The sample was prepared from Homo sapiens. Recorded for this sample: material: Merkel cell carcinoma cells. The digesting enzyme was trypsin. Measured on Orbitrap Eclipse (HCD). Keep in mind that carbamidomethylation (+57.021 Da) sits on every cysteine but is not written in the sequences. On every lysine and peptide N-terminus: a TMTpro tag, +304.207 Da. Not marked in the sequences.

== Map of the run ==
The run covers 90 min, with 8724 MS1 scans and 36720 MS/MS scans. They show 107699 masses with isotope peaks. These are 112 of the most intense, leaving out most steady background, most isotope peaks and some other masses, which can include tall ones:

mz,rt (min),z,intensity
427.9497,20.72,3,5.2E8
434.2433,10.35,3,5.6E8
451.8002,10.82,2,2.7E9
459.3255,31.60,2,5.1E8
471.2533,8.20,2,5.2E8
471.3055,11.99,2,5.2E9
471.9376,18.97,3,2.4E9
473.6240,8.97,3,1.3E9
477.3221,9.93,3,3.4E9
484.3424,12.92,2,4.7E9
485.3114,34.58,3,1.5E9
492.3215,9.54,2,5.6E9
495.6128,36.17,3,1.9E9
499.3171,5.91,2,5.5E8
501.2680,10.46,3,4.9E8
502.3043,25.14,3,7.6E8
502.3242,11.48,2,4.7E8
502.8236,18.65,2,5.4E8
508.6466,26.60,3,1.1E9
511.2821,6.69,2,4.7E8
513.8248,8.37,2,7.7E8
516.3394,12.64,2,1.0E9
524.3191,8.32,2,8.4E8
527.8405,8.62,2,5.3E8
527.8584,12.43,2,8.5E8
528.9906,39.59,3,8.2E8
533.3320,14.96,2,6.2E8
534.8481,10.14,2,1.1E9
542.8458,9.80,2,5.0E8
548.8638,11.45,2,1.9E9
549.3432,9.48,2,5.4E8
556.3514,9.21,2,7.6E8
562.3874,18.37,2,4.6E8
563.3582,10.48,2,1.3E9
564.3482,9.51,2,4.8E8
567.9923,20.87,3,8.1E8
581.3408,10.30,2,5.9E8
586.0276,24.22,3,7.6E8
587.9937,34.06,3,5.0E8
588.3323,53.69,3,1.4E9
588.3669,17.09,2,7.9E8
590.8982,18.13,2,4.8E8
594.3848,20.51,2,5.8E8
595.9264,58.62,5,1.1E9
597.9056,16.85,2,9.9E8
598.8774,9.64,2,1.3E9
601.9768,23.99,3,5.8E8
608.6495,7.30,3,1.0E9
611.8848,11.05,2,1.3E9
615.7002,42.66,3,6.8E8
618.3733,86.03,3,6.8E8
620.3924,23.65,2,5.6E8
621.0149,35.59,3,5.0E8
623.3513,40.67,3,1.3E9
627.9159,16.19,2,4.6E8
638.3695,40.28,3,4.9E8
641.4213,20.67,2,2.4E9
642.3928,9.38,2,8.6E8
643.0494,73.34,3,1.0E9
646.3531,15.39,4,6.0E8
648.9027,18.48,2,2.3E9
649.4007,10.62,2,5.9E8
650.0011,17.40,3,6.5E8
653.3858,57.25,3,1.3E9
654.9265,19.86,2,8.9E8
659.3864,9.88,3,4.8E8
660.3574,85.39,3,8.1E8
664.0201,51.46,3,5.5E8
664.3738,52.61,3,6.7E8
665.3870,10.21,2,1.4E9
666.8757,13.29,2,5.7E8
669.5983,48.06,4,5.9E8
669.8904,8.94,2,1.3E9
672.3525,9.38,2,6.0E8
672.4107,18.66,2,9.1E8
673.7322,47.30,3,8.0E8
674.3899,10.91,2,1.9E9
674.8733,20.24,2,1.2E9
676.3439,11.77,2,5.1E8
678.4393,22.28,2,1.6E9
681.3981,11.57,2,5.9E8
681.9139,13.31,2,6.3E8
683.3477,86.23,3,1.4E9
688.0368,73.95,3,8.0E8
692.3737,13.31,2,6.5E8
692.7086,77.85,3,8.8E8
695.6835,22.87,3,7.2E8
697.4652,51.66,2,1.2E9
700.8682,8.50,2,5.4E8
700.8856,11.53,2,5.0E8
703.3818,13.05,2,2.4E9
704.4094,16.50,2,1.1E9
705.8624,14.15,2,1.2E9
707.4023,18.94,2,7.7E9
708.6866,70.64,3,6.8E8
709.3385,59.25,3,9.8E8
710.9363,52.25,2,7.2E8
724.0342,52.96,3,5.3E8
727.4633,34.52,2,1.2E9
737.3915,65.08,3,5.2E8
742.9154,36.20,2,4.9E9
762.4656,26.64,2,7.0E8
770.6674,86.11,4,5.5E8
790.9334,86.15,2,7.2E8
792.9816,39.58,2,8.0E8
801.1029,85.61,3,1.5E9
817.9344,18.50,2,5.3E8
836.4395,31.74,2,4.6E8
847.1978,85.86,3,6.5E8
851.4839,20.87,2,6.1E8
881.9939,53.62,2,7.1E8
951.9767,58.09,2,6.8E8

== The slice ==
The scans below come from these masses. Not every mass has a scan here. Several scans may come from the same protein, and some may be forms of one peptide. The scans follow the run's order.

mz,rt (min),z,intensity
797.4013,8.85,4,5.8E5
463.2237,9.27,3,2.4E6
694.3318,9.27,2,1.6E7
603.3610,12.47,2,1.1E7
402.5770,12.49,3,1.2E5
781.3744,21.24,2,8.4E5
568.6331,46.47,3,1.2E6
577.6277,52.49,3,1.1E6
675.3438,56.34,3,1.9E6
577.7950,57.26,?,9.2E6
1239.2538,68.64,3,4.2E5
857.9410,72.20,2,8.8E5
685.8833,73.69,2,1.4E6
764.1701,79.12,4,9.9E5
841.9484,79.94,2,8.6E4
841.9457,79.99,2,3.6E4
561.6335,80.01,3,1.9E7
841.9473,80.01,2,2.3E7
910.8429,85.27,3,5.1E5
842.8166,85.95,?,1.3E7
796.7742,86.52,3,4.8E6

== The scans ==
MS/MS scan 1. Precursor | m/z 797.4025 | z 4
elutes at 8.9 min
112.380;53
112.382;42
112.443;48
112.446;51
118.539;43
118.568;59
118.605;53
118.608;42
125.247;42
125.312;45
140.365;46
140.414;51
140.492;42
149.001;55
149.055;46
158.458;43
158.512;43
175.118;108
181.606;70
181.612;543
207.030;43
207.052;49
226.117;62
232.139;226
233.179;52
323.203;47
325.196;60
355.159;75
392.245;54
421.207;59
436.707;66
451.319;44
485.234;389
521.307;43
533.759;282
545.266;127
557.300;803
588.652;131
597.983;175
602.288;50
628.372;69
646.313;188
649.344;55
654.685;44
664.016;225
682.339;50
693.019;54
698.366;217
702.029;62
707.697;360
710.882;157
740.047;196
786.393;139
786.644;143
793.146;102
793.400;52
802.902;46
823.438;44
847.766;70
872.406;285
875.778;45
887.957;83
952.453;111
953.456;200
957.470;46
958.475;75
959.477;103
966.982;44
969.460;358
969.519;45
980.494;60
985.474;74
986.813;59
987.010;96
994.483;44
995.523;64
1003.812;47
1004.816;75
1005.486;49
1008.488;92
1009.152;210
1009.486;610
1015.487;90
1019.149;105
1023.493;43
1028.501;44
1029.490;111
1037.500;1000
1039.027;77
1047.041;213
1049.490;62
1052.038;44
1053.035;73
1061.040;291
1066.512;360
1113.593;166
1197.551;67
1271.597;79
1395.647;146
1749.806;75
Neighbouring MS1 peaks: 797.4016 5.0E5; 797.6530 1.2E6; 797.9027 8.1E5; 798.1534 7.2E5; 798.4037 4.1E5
Suggested sequence: SPRPQQDPARPQEPTMPPPETPSEGR
Confidence: confident
From: Protein PML (PML, P29590)
Annotated peaks:
y1	175.118
internal PQ	226.117
y2	232.139
b3++	323.203
internal PAR	325.196
internal PQE	355.159
b1	392.245
internal PPPE	421.207
y8++	436.707
y9++	485.234
y10++	533.759
y5	545.266
b7++	557.300
b13+++	597.983
b3-NH3	628.372
y6	646.313
b15+++	664.016
b16+++	707.697
b10-NH3++	710.882
b17+++	740.047
precursor-NH3++++	793.146
precursor-NH3++++ isotope	793.400
b12-NH3++	823.438
b20+++	847.766
y8	872.406
b13-NH3++	887.957
y17++	953.456
y9	969.460
b15-NH3++	987.010
b15++	995.523
y19-H2O++	1028.501
y19++	1037.500
y10-NH3	1049.490
b16-H2O++	1052.038
b16++	1061.040
y10	1066.512
b7	1113.593
y11	1197.551
y23++	1271.597
y13	1395.647
y16	1749.806

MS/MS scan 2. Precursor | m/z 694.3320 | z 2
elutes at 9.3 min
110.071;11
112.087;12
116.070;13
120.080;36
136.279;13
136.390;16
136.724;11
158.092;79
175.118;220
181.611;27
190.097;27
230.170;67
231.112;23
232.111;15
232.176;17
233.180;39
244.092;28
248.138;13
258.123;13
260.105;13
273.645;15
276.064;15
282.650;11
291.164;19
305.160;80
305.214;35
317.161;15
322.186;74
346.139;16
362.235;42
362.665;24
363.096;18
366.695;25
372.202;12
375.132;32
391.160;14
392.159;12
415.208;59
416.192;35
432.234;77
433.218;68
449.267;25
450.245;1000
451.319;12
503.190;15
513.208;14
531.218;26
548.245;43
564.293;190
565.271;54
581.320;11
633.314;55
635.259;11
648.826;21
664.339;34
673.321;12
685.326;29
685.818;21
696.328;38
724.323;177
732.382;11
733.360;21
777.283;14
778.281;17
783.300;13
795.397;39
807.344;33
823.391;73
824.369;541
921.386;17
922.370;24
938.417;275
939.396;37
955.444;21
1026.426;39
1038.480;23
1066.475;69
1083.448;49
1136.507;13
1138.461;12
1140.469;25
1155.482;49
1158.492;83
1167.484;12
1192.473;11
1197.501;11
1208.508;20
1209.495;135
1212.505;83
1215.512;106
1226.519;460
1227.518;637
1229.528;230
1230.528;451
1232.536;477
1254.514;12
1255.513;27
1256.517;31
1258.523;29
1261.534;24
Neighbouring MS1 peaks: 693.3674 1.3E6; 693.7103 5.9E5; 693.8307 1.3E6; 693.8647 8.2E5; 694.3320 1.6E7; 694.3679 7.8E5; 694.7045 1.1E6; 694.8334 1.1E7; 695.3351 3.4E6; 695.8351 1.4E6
Suggested sequence: GSDCVDQFR
Confidence: confident
From: Mitochondrial intermembrane space import and assembly protein 40 (CHCHD4, Q8N4Q1)
Annotated peaks:
R-NH3 immonium	112.087
F immonium	120.080
y1-NH3	158.092
y1	175.118
internal CV-CO	232.111
internal DQ	244.092
internal CV	260.105
internal DC	276.064
y2-NH3	305.160
cleaved tag	305.214
y2	322.186
b1	362.235
internal SDC	363.096
internal DCV	375.132
internal DQF	391.160
y3-H2O	432.234
y3-NH3	433.218
b2	449.267
y3	450.245
internal CVDQ	503.190
y4-NH3	548.245
b3	564.293
y4	565.271
y5	664.339
precursor-H2O++	685.326
precursor-NH3++	685.818
a4	696.328
b4	724.323
a5	795.397
y6-NH3	807.344
b5	823.391
y6	824.369
y7-H2O	921.386
y7-NH3	922.370
b6	938.417
y7	939.396
y8	1026.426
a7	1038.480
b7	1066.475

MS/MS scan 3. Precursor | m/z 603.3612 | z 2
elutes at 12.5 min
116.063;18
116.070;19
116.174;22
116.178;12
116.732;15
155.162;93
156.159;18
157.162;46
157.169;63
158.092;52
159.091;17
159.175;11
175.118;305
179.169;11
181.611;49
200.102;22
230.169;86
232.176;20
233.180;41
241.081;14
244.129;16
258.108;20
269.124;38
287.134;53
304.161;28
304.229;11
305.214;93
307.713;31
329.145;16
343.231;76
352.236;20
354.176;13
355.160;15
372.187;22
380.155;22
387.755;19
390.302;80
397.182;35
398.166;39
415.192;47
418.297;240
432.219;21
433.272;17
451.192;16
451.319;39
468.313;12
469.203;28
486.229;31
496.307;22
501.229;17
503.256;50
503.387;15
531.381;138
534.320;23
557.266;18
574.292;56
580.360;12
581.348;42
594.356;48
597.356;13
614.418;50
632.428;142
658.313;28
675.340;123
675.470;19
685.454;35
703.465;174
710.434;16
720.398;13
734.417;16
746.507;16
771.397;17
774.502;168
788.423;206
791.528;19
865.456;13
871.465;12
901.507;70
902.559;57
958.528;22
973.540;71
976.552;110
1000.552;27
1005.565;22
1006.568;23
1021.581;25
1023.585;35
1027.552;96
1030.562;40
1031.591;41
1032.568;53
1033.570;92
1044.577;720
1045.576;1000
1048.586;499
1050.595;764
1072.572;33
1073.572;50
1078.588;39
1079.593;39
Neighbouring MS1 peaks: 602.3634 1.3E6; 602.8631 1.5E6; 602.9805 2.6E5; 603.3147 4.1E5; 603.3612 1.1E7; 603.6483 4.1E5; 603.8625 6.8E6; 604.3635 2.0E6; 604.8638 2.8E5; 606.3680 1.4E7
Suggested sequence: LITAAQER
Confidence: confident
From: Vacuolar fusion protein MON1 homolog B (MON1B, Q7L1V2)
Annotated peaks:
y1-NH3	158.092
y1	175.118
internal TAA	244.129
y2-NH3	287.134
y2	304.161
cleaved tag	305.214
internal AQE	329.145
internal TAAQ	372.187
a1	390.302
y3-NH3	415.192
b1	418.297
y3	432.219
y4-NH3	486.229
y4	503.256
a2	503.387
b2	531.381
y5-NH3	557.266
y5	574.292
precursor-H2O++	594.356
b3-H2O	614.418
b3	632.428
y6-NH3	658.313
y6	675.340
a4	675.470
b4-H2O	685.454
b4	703.465
a5	746.507
y7-NH3	771.397
b5	774.502
y7	788.423
b6	902.559

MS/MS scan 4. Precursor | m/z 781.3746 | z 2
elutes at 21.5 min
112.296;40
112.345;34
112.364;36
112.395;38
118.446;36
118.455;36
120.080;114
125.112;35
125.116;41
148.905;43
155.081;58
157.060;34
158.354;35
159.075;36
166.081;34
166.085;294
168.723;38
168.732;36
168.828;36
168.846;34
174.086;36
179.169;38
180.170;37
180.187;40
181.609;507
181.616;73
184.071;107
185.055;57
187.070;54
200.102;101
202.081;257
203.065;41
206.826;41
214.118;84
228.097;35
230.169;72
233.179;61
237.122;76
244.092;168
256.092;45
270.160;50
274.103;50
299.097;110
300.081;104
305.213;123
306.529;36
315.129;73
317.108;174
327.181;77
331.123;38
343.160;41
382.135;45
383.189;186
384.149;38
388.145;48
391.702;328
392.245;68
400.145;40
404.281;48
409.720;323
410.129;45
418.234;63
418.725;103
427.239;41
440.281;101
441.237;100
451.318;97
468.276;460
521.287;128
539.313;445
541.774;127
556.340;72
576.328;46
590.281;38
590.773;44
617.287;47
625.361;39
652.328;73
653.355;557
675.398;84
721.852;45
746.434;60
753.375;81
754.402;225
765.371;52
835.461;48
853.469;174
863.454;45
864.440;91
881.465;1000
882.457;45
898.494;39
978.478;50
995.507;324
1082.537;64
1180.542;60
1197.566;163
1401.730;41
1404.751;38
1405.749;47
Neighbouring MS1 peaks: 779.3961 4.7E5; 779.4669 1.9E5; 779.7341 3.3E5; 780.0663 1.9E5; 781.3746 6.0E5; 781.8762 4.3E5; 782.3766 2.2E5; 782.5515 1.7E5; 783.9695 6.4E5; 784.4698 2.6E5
Suggested sequence: YANEVNSDAGAF
Confidence: confident
From: Signal recognition particle subunit SRP68 (SRP68, Q9UHB9)
Annotated peaks:
F immonium	120.080
y1	166.085
internal AGA	200.102
y2	237.122
internal DAG	244.092
internal SDA-H2O	256.092
internal SDA	274.103
internal NSD-H2O	299.097
cleaved tag	305.213
internal ANE	315.129
internal NSD	317.108
internal SDAG	331.123
internal NEV	343.160
internal NSDA	388.145
a1	440.281
b1	468.276
b2	539.313
a3	625.361
b3	653.355
b4-NH3	765.371
a5	853.469
b5-H2O	863.454
b5-NH3	864.440
b5	881.465
b6-NH3	978.478
b6	995.507
b7	1082.537
b8-NH3	1180.542
b8	1197.566

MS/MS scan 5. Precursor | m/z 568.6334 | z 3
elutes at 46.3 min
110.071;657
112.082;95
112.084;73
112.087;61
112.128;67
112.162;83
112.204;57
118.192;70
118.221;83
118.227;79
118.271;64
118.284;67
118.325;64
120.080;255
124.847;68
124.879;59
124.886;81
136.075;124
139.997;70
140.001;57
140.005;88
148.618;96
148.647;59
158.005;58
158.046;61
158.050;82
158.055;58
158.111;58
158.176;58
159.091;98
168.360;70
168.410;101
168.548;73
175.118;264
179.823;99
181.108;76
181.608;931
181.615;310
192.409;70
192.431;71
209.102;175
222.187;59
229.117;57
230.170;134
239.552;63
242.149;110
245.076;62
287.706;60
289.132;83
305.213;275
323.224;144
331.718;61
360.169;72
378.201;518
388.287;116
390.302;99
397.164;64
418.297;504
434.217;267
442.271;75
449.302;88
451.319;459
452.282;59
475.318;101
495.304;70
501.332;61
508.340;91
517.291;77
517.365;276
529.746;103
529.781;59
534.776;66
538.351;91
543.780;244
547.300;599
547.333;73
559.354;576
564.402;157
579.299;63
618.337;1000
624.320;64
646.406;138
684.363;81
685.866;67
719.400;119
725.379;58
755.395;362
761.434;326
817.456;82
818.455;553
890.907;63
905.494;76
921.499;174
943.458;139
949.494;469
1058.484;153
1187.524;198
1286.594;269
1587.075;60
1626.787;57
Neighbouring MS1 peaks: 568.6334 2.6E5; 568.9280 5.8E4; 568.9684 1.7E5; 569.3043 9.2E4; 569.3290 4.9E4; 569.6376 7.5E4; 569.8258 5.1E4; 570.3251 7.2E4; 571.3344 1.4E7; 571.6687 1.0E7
Suggested sequence: LVEDGMHALGAMR
Confidence: confident
From: Vacuolar fusion protein MON1 homolog B (MON1B, Q7L1V2)
Annotated peaks:
H immonium	110.071
R-NH3 immonium	112.087
y1	175.118
internal HA-CO	181.108
internal HA	209.102
internal VE	229.117
internal ALG	242.149
internal ED	245.076
y2-NH3	289.132
cleaved tag	305.213
y3-NH3	360.169
y7++	378.201
a1	390.302
internal GMHA	397.164
b1	418.297
y4	434.217
b2	517.365
y10++	529.746
b7-H2O++	534.776
b7++	543.780
y5	547.300
b8++	579.299
y6	618.337
b3	646.406
y7	755.395
b4	761.434
b5	818.455
a6	921.499
y9	943.458
b6	949.494
y10	1058.484
y11	1187.524
y12	1286.594

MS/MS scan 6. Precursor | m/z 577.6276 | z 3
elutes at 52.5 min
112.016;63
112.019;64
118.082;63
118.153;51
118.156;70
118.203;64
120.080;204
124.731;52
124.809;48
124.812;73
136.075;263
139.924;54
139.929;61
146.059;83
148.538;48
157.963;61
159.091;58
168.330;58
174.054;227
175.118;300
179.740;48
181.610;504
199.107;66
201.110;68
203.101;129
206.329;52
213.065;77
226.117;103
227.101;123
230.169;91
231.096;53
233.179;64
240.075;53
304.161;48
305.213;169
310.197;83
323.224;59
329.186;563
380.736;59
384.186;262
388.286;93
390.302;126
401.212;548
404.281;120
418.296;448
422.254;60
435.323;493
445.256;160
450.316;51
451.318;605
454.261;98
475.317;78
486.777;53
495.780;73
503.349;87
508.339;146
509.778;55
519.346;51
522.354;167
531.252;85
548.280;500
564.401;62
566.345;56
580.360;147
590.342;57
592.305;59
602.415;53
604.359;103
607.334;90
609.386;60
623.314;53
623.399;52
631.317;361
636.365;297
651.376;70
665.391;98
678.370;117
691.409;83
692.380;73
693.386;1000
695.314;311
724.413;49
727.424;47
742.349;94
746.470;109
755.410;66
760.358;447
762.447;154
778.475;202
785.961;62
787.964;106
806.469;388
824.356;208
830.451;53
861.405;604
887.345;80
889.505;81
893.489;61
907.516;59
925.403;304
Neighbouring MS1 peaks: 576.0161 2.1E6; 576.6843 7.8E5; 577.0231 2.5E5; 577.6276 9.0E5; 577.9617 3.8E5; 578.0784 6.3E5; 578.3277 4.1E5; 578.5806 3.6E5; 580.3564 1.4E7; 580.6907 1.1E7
Suggested sequence: LW[Dioxidation]GLTEM[Oxidation]FPER
Confidence: fairly confident
From: Mitochondrial import receptor subunit TOM22 homolog (TOMM22, Q9NS69)
Annotated peaks:
F immonium	120.080
W immonium	159.091
y1	175.118
y3++	201.110
y2	304.161
cleaved tag	305.213
y3-NH3	384.186
a1	390.302
y3	401.212
b1	418.296
y4-NH3	531.252
y4	548.280
y5-CH4SO	631.317
b2	636.365
a3	665.391
b3	693.386
y5	695.314
y6-CH4SO	760.358
a4	778.475
b4	806.469
y6	824.356
y7-CH4SO	861.405
b5-H2O	889.505
b5	907.516
y7	925.403

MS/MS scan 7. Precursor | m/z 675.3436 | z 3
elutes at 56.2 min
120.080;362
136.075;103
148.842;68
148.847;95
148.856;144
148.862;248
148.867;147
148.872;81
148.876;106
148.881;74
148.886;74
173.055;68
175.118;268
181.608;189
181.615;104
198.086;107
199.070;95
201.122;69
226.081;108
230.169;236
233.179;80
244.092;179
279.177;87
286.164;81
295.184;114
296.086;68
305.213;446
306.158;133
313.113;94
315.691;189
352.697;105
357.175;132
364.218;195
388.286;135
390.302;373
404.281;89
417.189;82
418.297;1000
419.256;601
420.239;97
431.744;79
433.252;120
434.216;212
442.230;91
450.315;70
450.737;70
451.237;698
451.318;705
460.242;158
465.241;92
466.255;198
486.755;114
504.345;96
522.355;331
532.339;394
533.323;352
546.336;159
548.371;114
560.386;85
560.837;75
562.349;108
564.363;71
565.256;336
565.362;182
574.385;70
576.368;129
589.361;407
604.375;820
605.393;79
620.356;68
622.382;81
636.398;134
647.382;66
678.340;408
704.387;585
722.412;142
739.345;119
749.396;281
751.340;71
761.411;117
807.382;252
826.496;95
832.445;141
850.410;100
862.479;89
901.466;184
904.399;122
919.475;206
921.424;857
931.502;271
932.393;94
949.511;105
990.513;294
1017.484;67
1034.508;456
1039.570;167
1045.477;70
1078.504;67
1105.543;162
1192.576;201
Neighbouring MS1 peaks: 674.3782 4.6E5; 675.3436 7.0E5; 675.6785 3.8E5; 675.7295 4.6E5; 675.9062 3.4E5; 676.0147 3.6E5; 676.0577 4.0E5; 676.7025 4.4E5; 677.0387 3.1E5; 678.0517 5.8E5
Suggested sequence: NIGDQSAINELMQMR
Confidence: confident
From: Signal recognition particle subunit SRP68 (SRP68, Q9UHB9)
Annotated peaks:
y1	175.118
cleaved tag	305.213
y2	306.158
internal INE	357.175
y3-NH3	417.189
b1	419.256
y3	434.216
a2	504.345
b2	532.339
y4	565.256
b3	589.361
y5	678.340
b4	704.387
y6	807.382
b5	832.445
b6-H2O	901.466
y7-NH3	904.399
b6	919.475
y7	921.424
b7	990.513
y8-NH3	1017.484
y8	1034.508
y9	1105.543
y10	1192.576

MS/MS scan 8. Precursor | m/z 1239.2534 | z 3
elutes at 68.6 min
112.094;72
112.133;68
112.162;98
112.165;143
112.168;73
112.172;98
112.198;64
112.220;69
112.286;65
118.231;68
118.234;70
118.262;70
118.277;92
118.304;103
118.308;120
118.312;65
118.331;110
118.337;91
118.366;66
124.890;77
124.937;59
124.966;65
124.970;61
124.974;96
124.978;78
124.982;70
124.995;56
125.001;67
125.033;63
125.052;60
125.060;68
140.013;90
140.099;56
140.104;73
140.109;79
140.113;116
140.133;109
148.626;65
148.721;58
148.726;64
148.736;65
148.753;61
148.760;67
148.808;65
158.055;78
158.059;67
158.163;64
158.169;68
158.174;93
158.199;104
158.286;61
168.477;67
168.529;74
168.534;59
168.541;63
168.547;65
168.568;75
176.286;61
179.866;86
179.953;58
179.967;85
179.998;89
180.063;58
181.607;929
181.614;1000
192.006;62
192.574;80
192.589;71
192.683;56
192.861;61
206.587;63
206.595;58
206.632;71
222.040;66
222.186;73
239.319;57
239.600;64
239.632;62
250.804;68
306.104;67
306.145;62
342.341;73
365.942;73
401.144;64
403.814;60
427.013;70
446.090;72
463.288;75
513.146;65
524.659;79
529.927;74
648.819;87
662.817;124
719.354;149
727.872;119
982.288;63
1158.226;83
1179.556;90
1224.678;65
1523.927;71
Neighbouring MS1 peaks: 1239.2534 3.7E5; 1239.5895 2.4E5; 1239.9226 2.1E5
Suggested sequence: no confident match

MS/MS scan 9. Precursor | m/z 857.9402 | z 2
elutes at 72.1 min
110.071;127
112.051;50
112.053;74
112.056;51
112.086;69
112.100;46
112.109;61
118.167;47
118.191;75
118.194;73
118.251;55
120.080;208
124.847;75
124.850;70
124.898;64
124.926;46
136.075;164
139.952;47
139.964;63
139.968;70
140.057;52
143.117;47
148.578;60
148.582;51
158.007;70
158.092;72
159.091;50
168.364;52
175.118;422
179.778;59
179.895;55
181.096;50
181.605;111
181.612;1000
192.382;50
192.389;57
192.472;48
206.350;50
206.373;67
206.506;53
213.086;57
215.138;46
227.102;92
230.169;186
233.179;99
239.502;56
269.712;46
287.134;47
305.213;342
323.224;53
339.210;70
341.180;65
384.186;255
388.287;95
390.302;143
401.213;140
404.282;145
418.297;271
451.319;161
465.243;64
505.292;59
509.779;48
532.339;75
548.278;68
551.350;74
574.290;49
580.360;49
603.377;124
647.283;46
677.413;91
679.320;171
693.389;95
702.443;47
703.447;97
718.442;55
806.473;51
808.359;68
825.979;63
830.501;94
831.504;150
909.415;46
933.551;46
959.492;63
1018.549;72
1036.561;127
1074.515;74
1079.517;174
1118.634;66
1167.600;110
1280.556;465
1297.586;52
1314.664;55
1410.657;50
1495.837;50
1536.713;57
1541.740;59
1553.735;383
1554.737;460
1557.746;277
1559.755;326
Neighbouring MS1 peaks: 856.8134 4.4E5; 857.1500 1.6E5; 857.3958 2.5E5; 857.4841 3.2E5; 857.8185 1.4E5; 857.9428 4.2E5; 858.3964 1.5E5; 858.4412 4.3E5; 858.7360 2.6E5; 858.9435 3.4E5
Relative to scan 6, the neutral mass is about 16.00 Da lighter. Recurring here: that scan's b1, b3, b4, y1, y3 and y4. Moved by the same mass: that scan's y5 to 679.320, y6 to 808.359, y7 to 909.415.
Suggested sequence: LW[Dioxidation]GLTEMFPER
Confidence: fairly confident
From: Mitochondrial import receptor subunit TOM22 homolog (TOMM22, Q9NS69)
Annotated peaks:
R-NH3 immonium	112.086
F immonium	120.080
y1-NH3	158.092
W immonium	159.091
y1	175.118
y2-NH3	287.134
cleaved tag	305.213
y3-NH3	384.186
a1	390.302
y3	401.213
b1	418.297
y4	548.278
y5	679.320
b3	693.389
b4	806.473
y6	808.359
y7	909.415
b6-H2O	1018.549
b6	1036.561
y9	1079.517
b7	1167.600
y10-NH3	1280.556
y10	1297.586
b8	1314.664

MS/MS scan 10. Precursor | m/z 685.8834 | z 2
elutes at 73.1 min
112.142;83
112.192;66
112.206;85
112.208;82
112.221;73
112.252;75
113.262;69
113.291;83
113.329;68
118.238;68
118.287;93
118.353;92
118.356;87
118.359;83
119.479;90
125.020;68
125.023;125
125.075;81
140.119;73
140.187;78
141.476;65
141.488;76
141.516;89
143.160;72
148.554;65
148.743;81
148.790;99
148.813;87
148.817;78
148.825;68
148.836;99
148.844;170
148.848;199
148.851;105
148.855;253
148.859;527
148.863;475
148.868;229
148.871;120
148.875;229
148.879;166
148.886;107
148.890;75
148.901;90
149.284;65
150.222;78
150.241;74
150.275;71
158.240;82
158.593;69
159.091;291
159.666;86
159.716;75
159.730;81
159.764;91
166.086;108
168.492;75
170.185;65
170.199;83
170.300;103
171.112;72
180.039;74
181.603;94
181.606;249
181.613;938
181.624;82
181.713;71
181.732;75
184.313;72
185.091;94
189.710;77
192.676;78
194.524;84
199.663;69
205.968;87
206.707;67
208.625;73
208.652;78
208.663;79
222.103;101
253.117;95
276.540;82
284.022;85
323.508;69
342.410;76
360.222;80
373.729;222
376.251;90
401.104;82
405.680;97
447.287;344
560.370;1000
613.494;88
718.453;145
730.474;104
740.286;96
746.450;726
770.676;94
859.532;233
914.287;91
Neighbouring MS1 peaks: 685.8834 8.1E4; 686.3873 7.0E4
Suggested sequence: AALWIGTTSF
Confidence: confident
From: Mitochondrial import receptor subunit TOM22 homolog (TOMM22, Q9NS69)
Annotated peaks:
W immonium	159.091
y1	166.086
y2	253.117
b1	376.251
b2	447.287
b3	560.370
a4	718.453
b4	746.450
b5	859.532

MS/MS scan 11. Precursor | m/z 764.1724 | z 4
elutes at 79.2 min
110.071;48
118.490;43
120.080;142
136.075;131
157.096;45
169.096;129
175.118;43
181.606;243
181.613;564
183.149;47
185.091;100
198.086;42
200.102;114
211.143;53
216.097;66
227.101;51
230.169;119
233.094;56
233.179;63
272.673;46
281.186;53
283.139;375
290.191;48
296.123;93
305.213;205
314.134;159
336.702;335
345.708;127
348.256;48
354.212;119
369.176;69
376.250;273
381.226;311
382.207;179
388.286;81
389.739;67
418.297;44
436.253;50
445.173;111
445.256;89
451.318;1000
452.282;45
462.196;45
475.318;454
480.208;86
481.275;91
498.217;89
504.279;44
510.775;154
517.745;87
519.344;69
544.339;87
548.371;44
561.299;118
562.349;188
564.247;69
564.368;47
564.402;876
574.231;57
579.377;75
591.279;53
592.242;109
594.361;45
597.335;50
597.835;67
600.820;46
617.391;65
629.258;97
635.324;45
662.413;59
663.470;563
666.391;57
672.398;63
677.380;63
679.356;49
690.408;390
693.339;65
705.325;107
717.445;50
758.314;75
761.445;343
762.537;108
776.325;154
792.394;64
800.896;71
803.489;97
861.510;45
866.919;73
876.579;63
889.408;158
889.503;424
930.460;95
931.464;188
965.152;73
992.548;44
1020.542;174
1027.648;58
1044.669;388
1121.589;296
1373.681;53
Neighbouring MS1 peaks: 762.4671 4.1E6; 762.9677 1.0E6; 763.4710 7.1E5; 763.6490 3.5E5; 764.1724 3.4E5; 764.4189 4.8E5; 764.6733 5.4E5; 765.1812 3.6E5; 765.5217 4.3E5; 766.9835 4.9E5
Suggested sequence: AVSQAQMTPSPSEMFIPANVVLK
Confidence: confident
From: Protein Hikeshi (HIKESHI, Q53FT3)
Annotated peaks:
F immonium	120.080
internal PS-CO	157.096
internal PA	169.096
internal IP-CO	183.149
internal PS	185.091
internal SQ-H2O	198.086
internal QA	200.102
internal IP	211.143
internal SQ	216.097
internal MT	233.094
internal PAN	283.139
internal PSE-H2O	296.123
cleaved tag	305.213
internal PSE	314.134
a1	348.256
internal PSPS	369.176
b1	376.250
internal PANV	382.207
internal PSEM	445.173
y1	451.318
b2	475.318
internal PANVV	481.275
internal PSPSE	498.217
b3-H2O	544.339
b3	562.349
y2	564.402
y8++	579.377
internal PSEMF	592.242
internal PANVVL	594.361
internal PSPSEM	629.258
a4	662.413
y3	663.470
b4-H2O	672.398
b4	690.408
internal PSEMFI	705.325
b5	761.445
y4	762.537
a6	861.510
y5	876.579
b6	889.503
a7	992.548
b7	1020.542
y7-NH3	1027.648
y7	1044.669
b8	1121.589

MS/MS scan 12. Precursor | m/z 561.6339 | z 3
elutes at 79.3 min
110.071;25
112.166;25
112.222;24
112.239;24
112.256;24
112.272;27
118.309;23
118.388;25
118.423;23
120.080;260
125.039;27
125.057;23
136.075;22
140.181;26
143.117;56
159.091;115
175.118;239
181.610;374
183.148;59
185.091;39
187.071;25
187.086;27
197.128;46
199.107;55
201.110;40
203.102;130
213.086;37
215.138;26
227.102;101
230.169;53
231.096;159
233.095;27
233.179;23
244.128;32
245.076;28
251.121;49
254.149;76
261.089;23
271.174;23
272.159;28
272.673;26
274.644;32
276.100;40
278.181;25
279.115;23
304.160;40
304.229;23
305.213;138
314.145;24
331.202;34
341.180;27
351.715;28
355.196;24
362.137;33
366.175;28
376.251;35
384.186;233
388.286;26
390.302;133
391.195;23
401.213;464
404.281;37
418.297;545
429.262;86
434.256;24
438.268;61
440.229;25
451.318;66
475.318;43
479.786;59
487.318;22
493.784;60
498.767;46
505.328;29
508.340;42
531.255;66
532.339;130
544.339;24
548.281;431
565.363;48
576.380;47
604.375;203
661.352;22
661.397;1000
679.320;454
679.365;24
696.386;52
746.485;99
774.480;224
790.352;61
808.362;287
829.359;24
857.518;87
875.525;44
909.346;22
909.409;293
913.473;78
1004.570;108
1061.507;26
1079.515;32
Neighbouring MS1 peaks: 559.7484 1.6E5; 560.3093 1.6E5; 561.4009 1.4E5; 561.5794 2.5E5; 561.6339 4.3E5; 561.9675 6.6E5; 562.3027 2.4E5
Against scan 9, this peptide measures about 31.99 Da lighter. Shared peaks include scan 9's b1, y1, y3, y4, y5, y6, y7 and y9. Shifted by that mass: scan 9's b3 to 661.397, b4 to 774.480, b6 to 1004.570.
Suggested sequence: LWGLTEMFPER
Confidence: confident
From: Mitochondrial import receptor subunit TOM22 homolog (TOMM22, Q9NS69)
Annotated peaks:
F immonium	120.080
W immonium	159.091
y1	175.118
internal LT-H2O	197.128
internal PE-CO	199.107
y3++	201.110
internal TE-CO	203.102
internal TE-H2O	213.086
internal LT	215.138
internal PE	227.102
internal TE	231.096
internal EM-CO	233.095
internal MF-CO	251.121
internal GLT-H2O	254.149
internal EM	261.089
internal GLT	272.159
y4++	274.644
internal MF	279.115
y2	304.160
cleaved tag	305.213
internal TEM	362.137
y3-NH3	384.186
a1	390.302
y3	401.213
b1	418.297
y4-NH3	531.255
y4	548.281
a2	576.380
b2	604.375
b3	661.397
y5	679.320
a4	746.485
b4	774.480
y6-H2O	790.352
y6	808.362
b5-H2O	857.518
b5	875.525
y7	909.409
b6	1004.570
y9-H2O	1061.507
y9	1079.515

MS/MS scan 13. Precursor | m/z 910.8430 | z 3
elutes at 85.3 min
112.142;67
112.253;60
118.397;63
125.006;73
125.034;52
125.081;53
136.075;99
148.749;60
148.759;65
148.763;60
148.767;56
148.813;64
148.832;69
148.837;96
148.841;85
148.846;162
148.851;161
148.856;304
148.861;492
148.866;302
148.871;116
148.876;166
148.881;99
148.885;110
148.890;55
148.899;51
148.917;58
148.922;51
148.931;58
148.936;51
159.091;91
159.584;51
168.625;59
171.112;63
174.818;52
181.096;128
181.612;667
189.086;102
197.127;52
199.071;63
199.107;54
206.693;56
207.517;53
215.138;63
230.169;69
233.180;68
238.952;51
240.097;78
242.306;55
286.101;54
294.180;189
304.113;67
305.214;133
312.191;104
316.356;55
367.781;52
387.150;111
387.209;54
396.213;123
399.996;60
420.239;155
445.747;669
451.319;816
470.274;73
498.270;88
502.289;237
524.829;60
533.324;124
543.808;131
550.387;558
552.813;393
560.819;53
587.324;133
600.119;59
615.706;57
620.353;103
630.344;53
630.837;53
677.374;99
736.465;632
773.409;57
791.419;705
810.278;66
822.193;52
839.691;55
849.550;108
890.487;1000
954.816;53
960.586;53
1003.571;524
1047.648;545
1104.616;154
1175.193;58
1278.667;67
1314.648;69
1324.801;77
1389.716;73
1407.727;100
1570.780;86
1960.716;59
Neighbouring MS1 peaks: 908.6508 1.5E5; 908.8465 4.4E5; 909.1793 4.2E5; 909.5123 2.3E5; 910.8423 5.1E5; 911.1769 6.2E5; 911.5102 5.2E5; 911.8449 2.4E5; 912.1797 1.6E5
Suggested sequence: DLSGNVITSSEYLPTLWVK
Confidence: confident
From: BOS complex subunit NOMO2 (NOMO2, Q5JPE7) (or a close relative)
Annotated peaks:
Y immonium	136.075
W immonium	159.091
internal PT-CO	171.112
internal PT-H2O	181.096
internal TS	189.086
internal IT-H2O	197.127
internal PT	199.107
internal IT	215.138
internal SSE-H2O	286.101
internal LPT-H2O	294.180
internal SSE	304.113
cleaved tag	305.214
internal LPT	312.191
b1	420.239
y1	451.319
internal PTLW	498.270
b2	533.324
y2	550.387
b3	620.353
b4	677.374
y3	736.465
b5-H2O	773.409
b5	791.419
y4	849.550
b6	890.487
b7	1003.571
y6	1047.648
b8	1104.616
b11-H2O	1389.716
b11	1407.727
b12	1570.780

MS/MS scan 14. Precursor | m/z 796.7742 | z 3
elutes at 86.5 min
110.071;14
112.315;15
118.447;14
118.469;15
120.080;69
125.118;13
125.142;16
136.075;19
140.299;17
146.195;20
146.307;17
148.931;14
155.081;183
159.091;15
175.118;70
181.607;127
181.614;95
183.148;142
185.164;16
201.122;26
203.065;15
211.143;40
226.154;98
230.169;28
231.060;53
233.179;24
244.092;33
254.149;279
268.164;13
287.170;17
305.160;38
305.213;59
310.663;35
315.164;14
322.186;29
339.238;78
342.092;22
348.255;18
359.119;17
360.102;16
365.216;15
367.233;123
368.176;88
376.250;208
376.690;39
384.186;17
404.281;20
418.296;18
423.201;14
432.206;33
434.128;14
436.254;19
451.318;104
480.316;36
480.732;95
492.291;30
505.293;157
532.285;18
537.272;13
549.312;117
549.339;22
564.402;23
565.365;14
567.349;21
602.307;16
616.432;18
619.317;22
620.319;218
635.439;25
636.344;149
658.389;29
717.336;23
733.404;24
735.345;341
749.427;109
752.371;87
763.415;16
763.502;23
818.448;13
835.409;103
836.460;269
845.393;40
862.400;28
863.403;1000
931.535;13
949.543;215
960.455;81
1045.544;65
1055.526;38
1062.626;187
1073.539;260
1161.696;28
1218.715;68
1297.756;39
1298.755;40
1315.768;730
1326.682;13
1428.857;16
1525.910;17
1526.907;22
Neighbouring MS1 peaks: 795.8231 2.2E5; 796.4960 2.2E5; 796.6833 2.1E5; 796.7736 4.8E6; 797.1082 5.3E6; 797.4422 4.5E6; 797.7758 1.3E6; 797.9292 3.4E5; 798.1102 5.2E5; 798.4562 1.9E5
Suggested sequence: AEDDQPLPGVLLSLSGGLFR
Confidence: confident
From: BOS complex subunit NOMO2 (NOMO2, Q5JPE7) (or a close relative)
Annotated peaks:
F immonium	120.080
internal PG	155.081
y1	175.118
internal PL-CO	183.148
internal LS	201.122
internal DD-CO	203.065
internal PL	211.143
internal DD	231.060
internal DQ	244.092
internal PGV	254.149
internal LPG	268.164
y2-NH3	305.160
cleaved tag	305.213
internal LSGG	315.164
y2	322.186
internal EDD-H2O	342.092
a1	348.255
internal DDQ	359.119
internal EDD	360.102
internal PLPG	365.216
internal LPGV	367.233
b1	376.250
internal QPLP	436.254
internal PGVLL	480.316
y4	492.291
b2	505.293
y5-NH3	532.285
y5	549.312
internal PGVLLS	567.349
b3-H2O	602.307
y6-NH3	619.317
b3	620.319
y6	636.344
y13++	658.389
b4-H2O	717.336
b4	735.345
y7	749.427
y8-H2O	818.448
a5	835.409
y8	836.460
b5-H2O	845.393
b5	863.403
y9-H2O	931.535
y9	949.543
b6	960.455
a7	1045.544
b7-H2O	1055.526
y10	1062.626
b7	1073.539
y11	1161.696
y12	1218.715
y13-H2O	1297.756
y13-H2O isotope	1298.755
y13	1315.768
b10	1326.682
y14	1428.857
y15	1525.910
y15 isotope	1526.907

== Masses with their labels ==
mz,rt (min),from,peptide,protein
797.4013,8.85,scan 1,SPRPQQDPARPQEPTMPPPETPSEGR,PML
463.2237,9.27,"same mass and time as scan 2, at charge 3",GSDCVDQFR,CHCHD4
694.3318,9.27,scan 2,GSDCVDQFR,CHCHD4
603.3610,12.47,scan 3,LITAAQER,MON1B
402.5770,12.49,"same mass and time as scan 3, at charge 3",LITAAQER,MON1B
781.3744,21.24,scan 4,YANEVNSDAGAF,SRP68
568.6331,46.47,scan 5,LVEDGMHALGAMR,MON1B
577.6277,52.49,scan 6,LW[Dioxidation]GLTEM[Oxidation]FPER,TOMM22
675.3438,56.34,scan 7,NIGDQSAINELMQMR,SRP68
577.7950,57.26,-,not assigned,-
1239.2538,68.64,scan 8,not assigned,-
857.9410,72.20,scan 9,LW[Dioxidation]GLTEMFPER,TOMM22
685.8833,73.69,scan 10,AALWIGTTSF,TOMM22
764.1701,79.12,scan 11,AVSQAQMTPSPSEMFIPANVVLK,HIKESHI
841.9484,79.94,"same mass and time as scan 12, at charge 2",LWGLTEMFPER,TOMM22
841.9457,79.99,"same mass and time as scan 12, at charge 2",LWGLTEMFPER,TOMM22
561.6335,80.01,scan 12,LWGLTEMFPER,TOMM22
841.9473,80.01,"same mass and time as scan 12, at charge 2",LWGLTEMFPER,TOMM22
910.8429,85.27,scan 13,DLSGNVITSSEYLPTLWVK,NOMO2 (or a close relative)
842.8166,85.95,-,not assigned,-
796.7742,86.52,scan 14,AEDDQPLPGVLLSLSGGLFR,NOMO2 (or a close relative)

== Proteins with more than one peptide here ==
- Scans 3 and 5: 2 peptides of Vacuolar fusion protein MON1 homolog B (MON1B, Q7L1V2). These scans cover residues 284-291 and 369-381 of its 547 residues.
- Scans 4 and 7: 2 peptides of Signal recognition particle subunit SRP68 (SRP68, Q9UHB9). These scans cover residues 250-264 and 492-503 of its 627 residues.
- Scans 6, 9, 10 and 12: 2 peptides of Mitochondrial import receptor subunit TOM22 homolog (TOMM22, Q9NS69). These scans cover residues 48-58 and 83-92 of its 142 residues.
- Scans 13 and 14: 2 peptides of BOS complex subunit NOMO2 (NOMO2, Q5JPE7). These scans cover residues 884-903 and 1058-1076 of its 1267 residues. Each could also come from a close relative.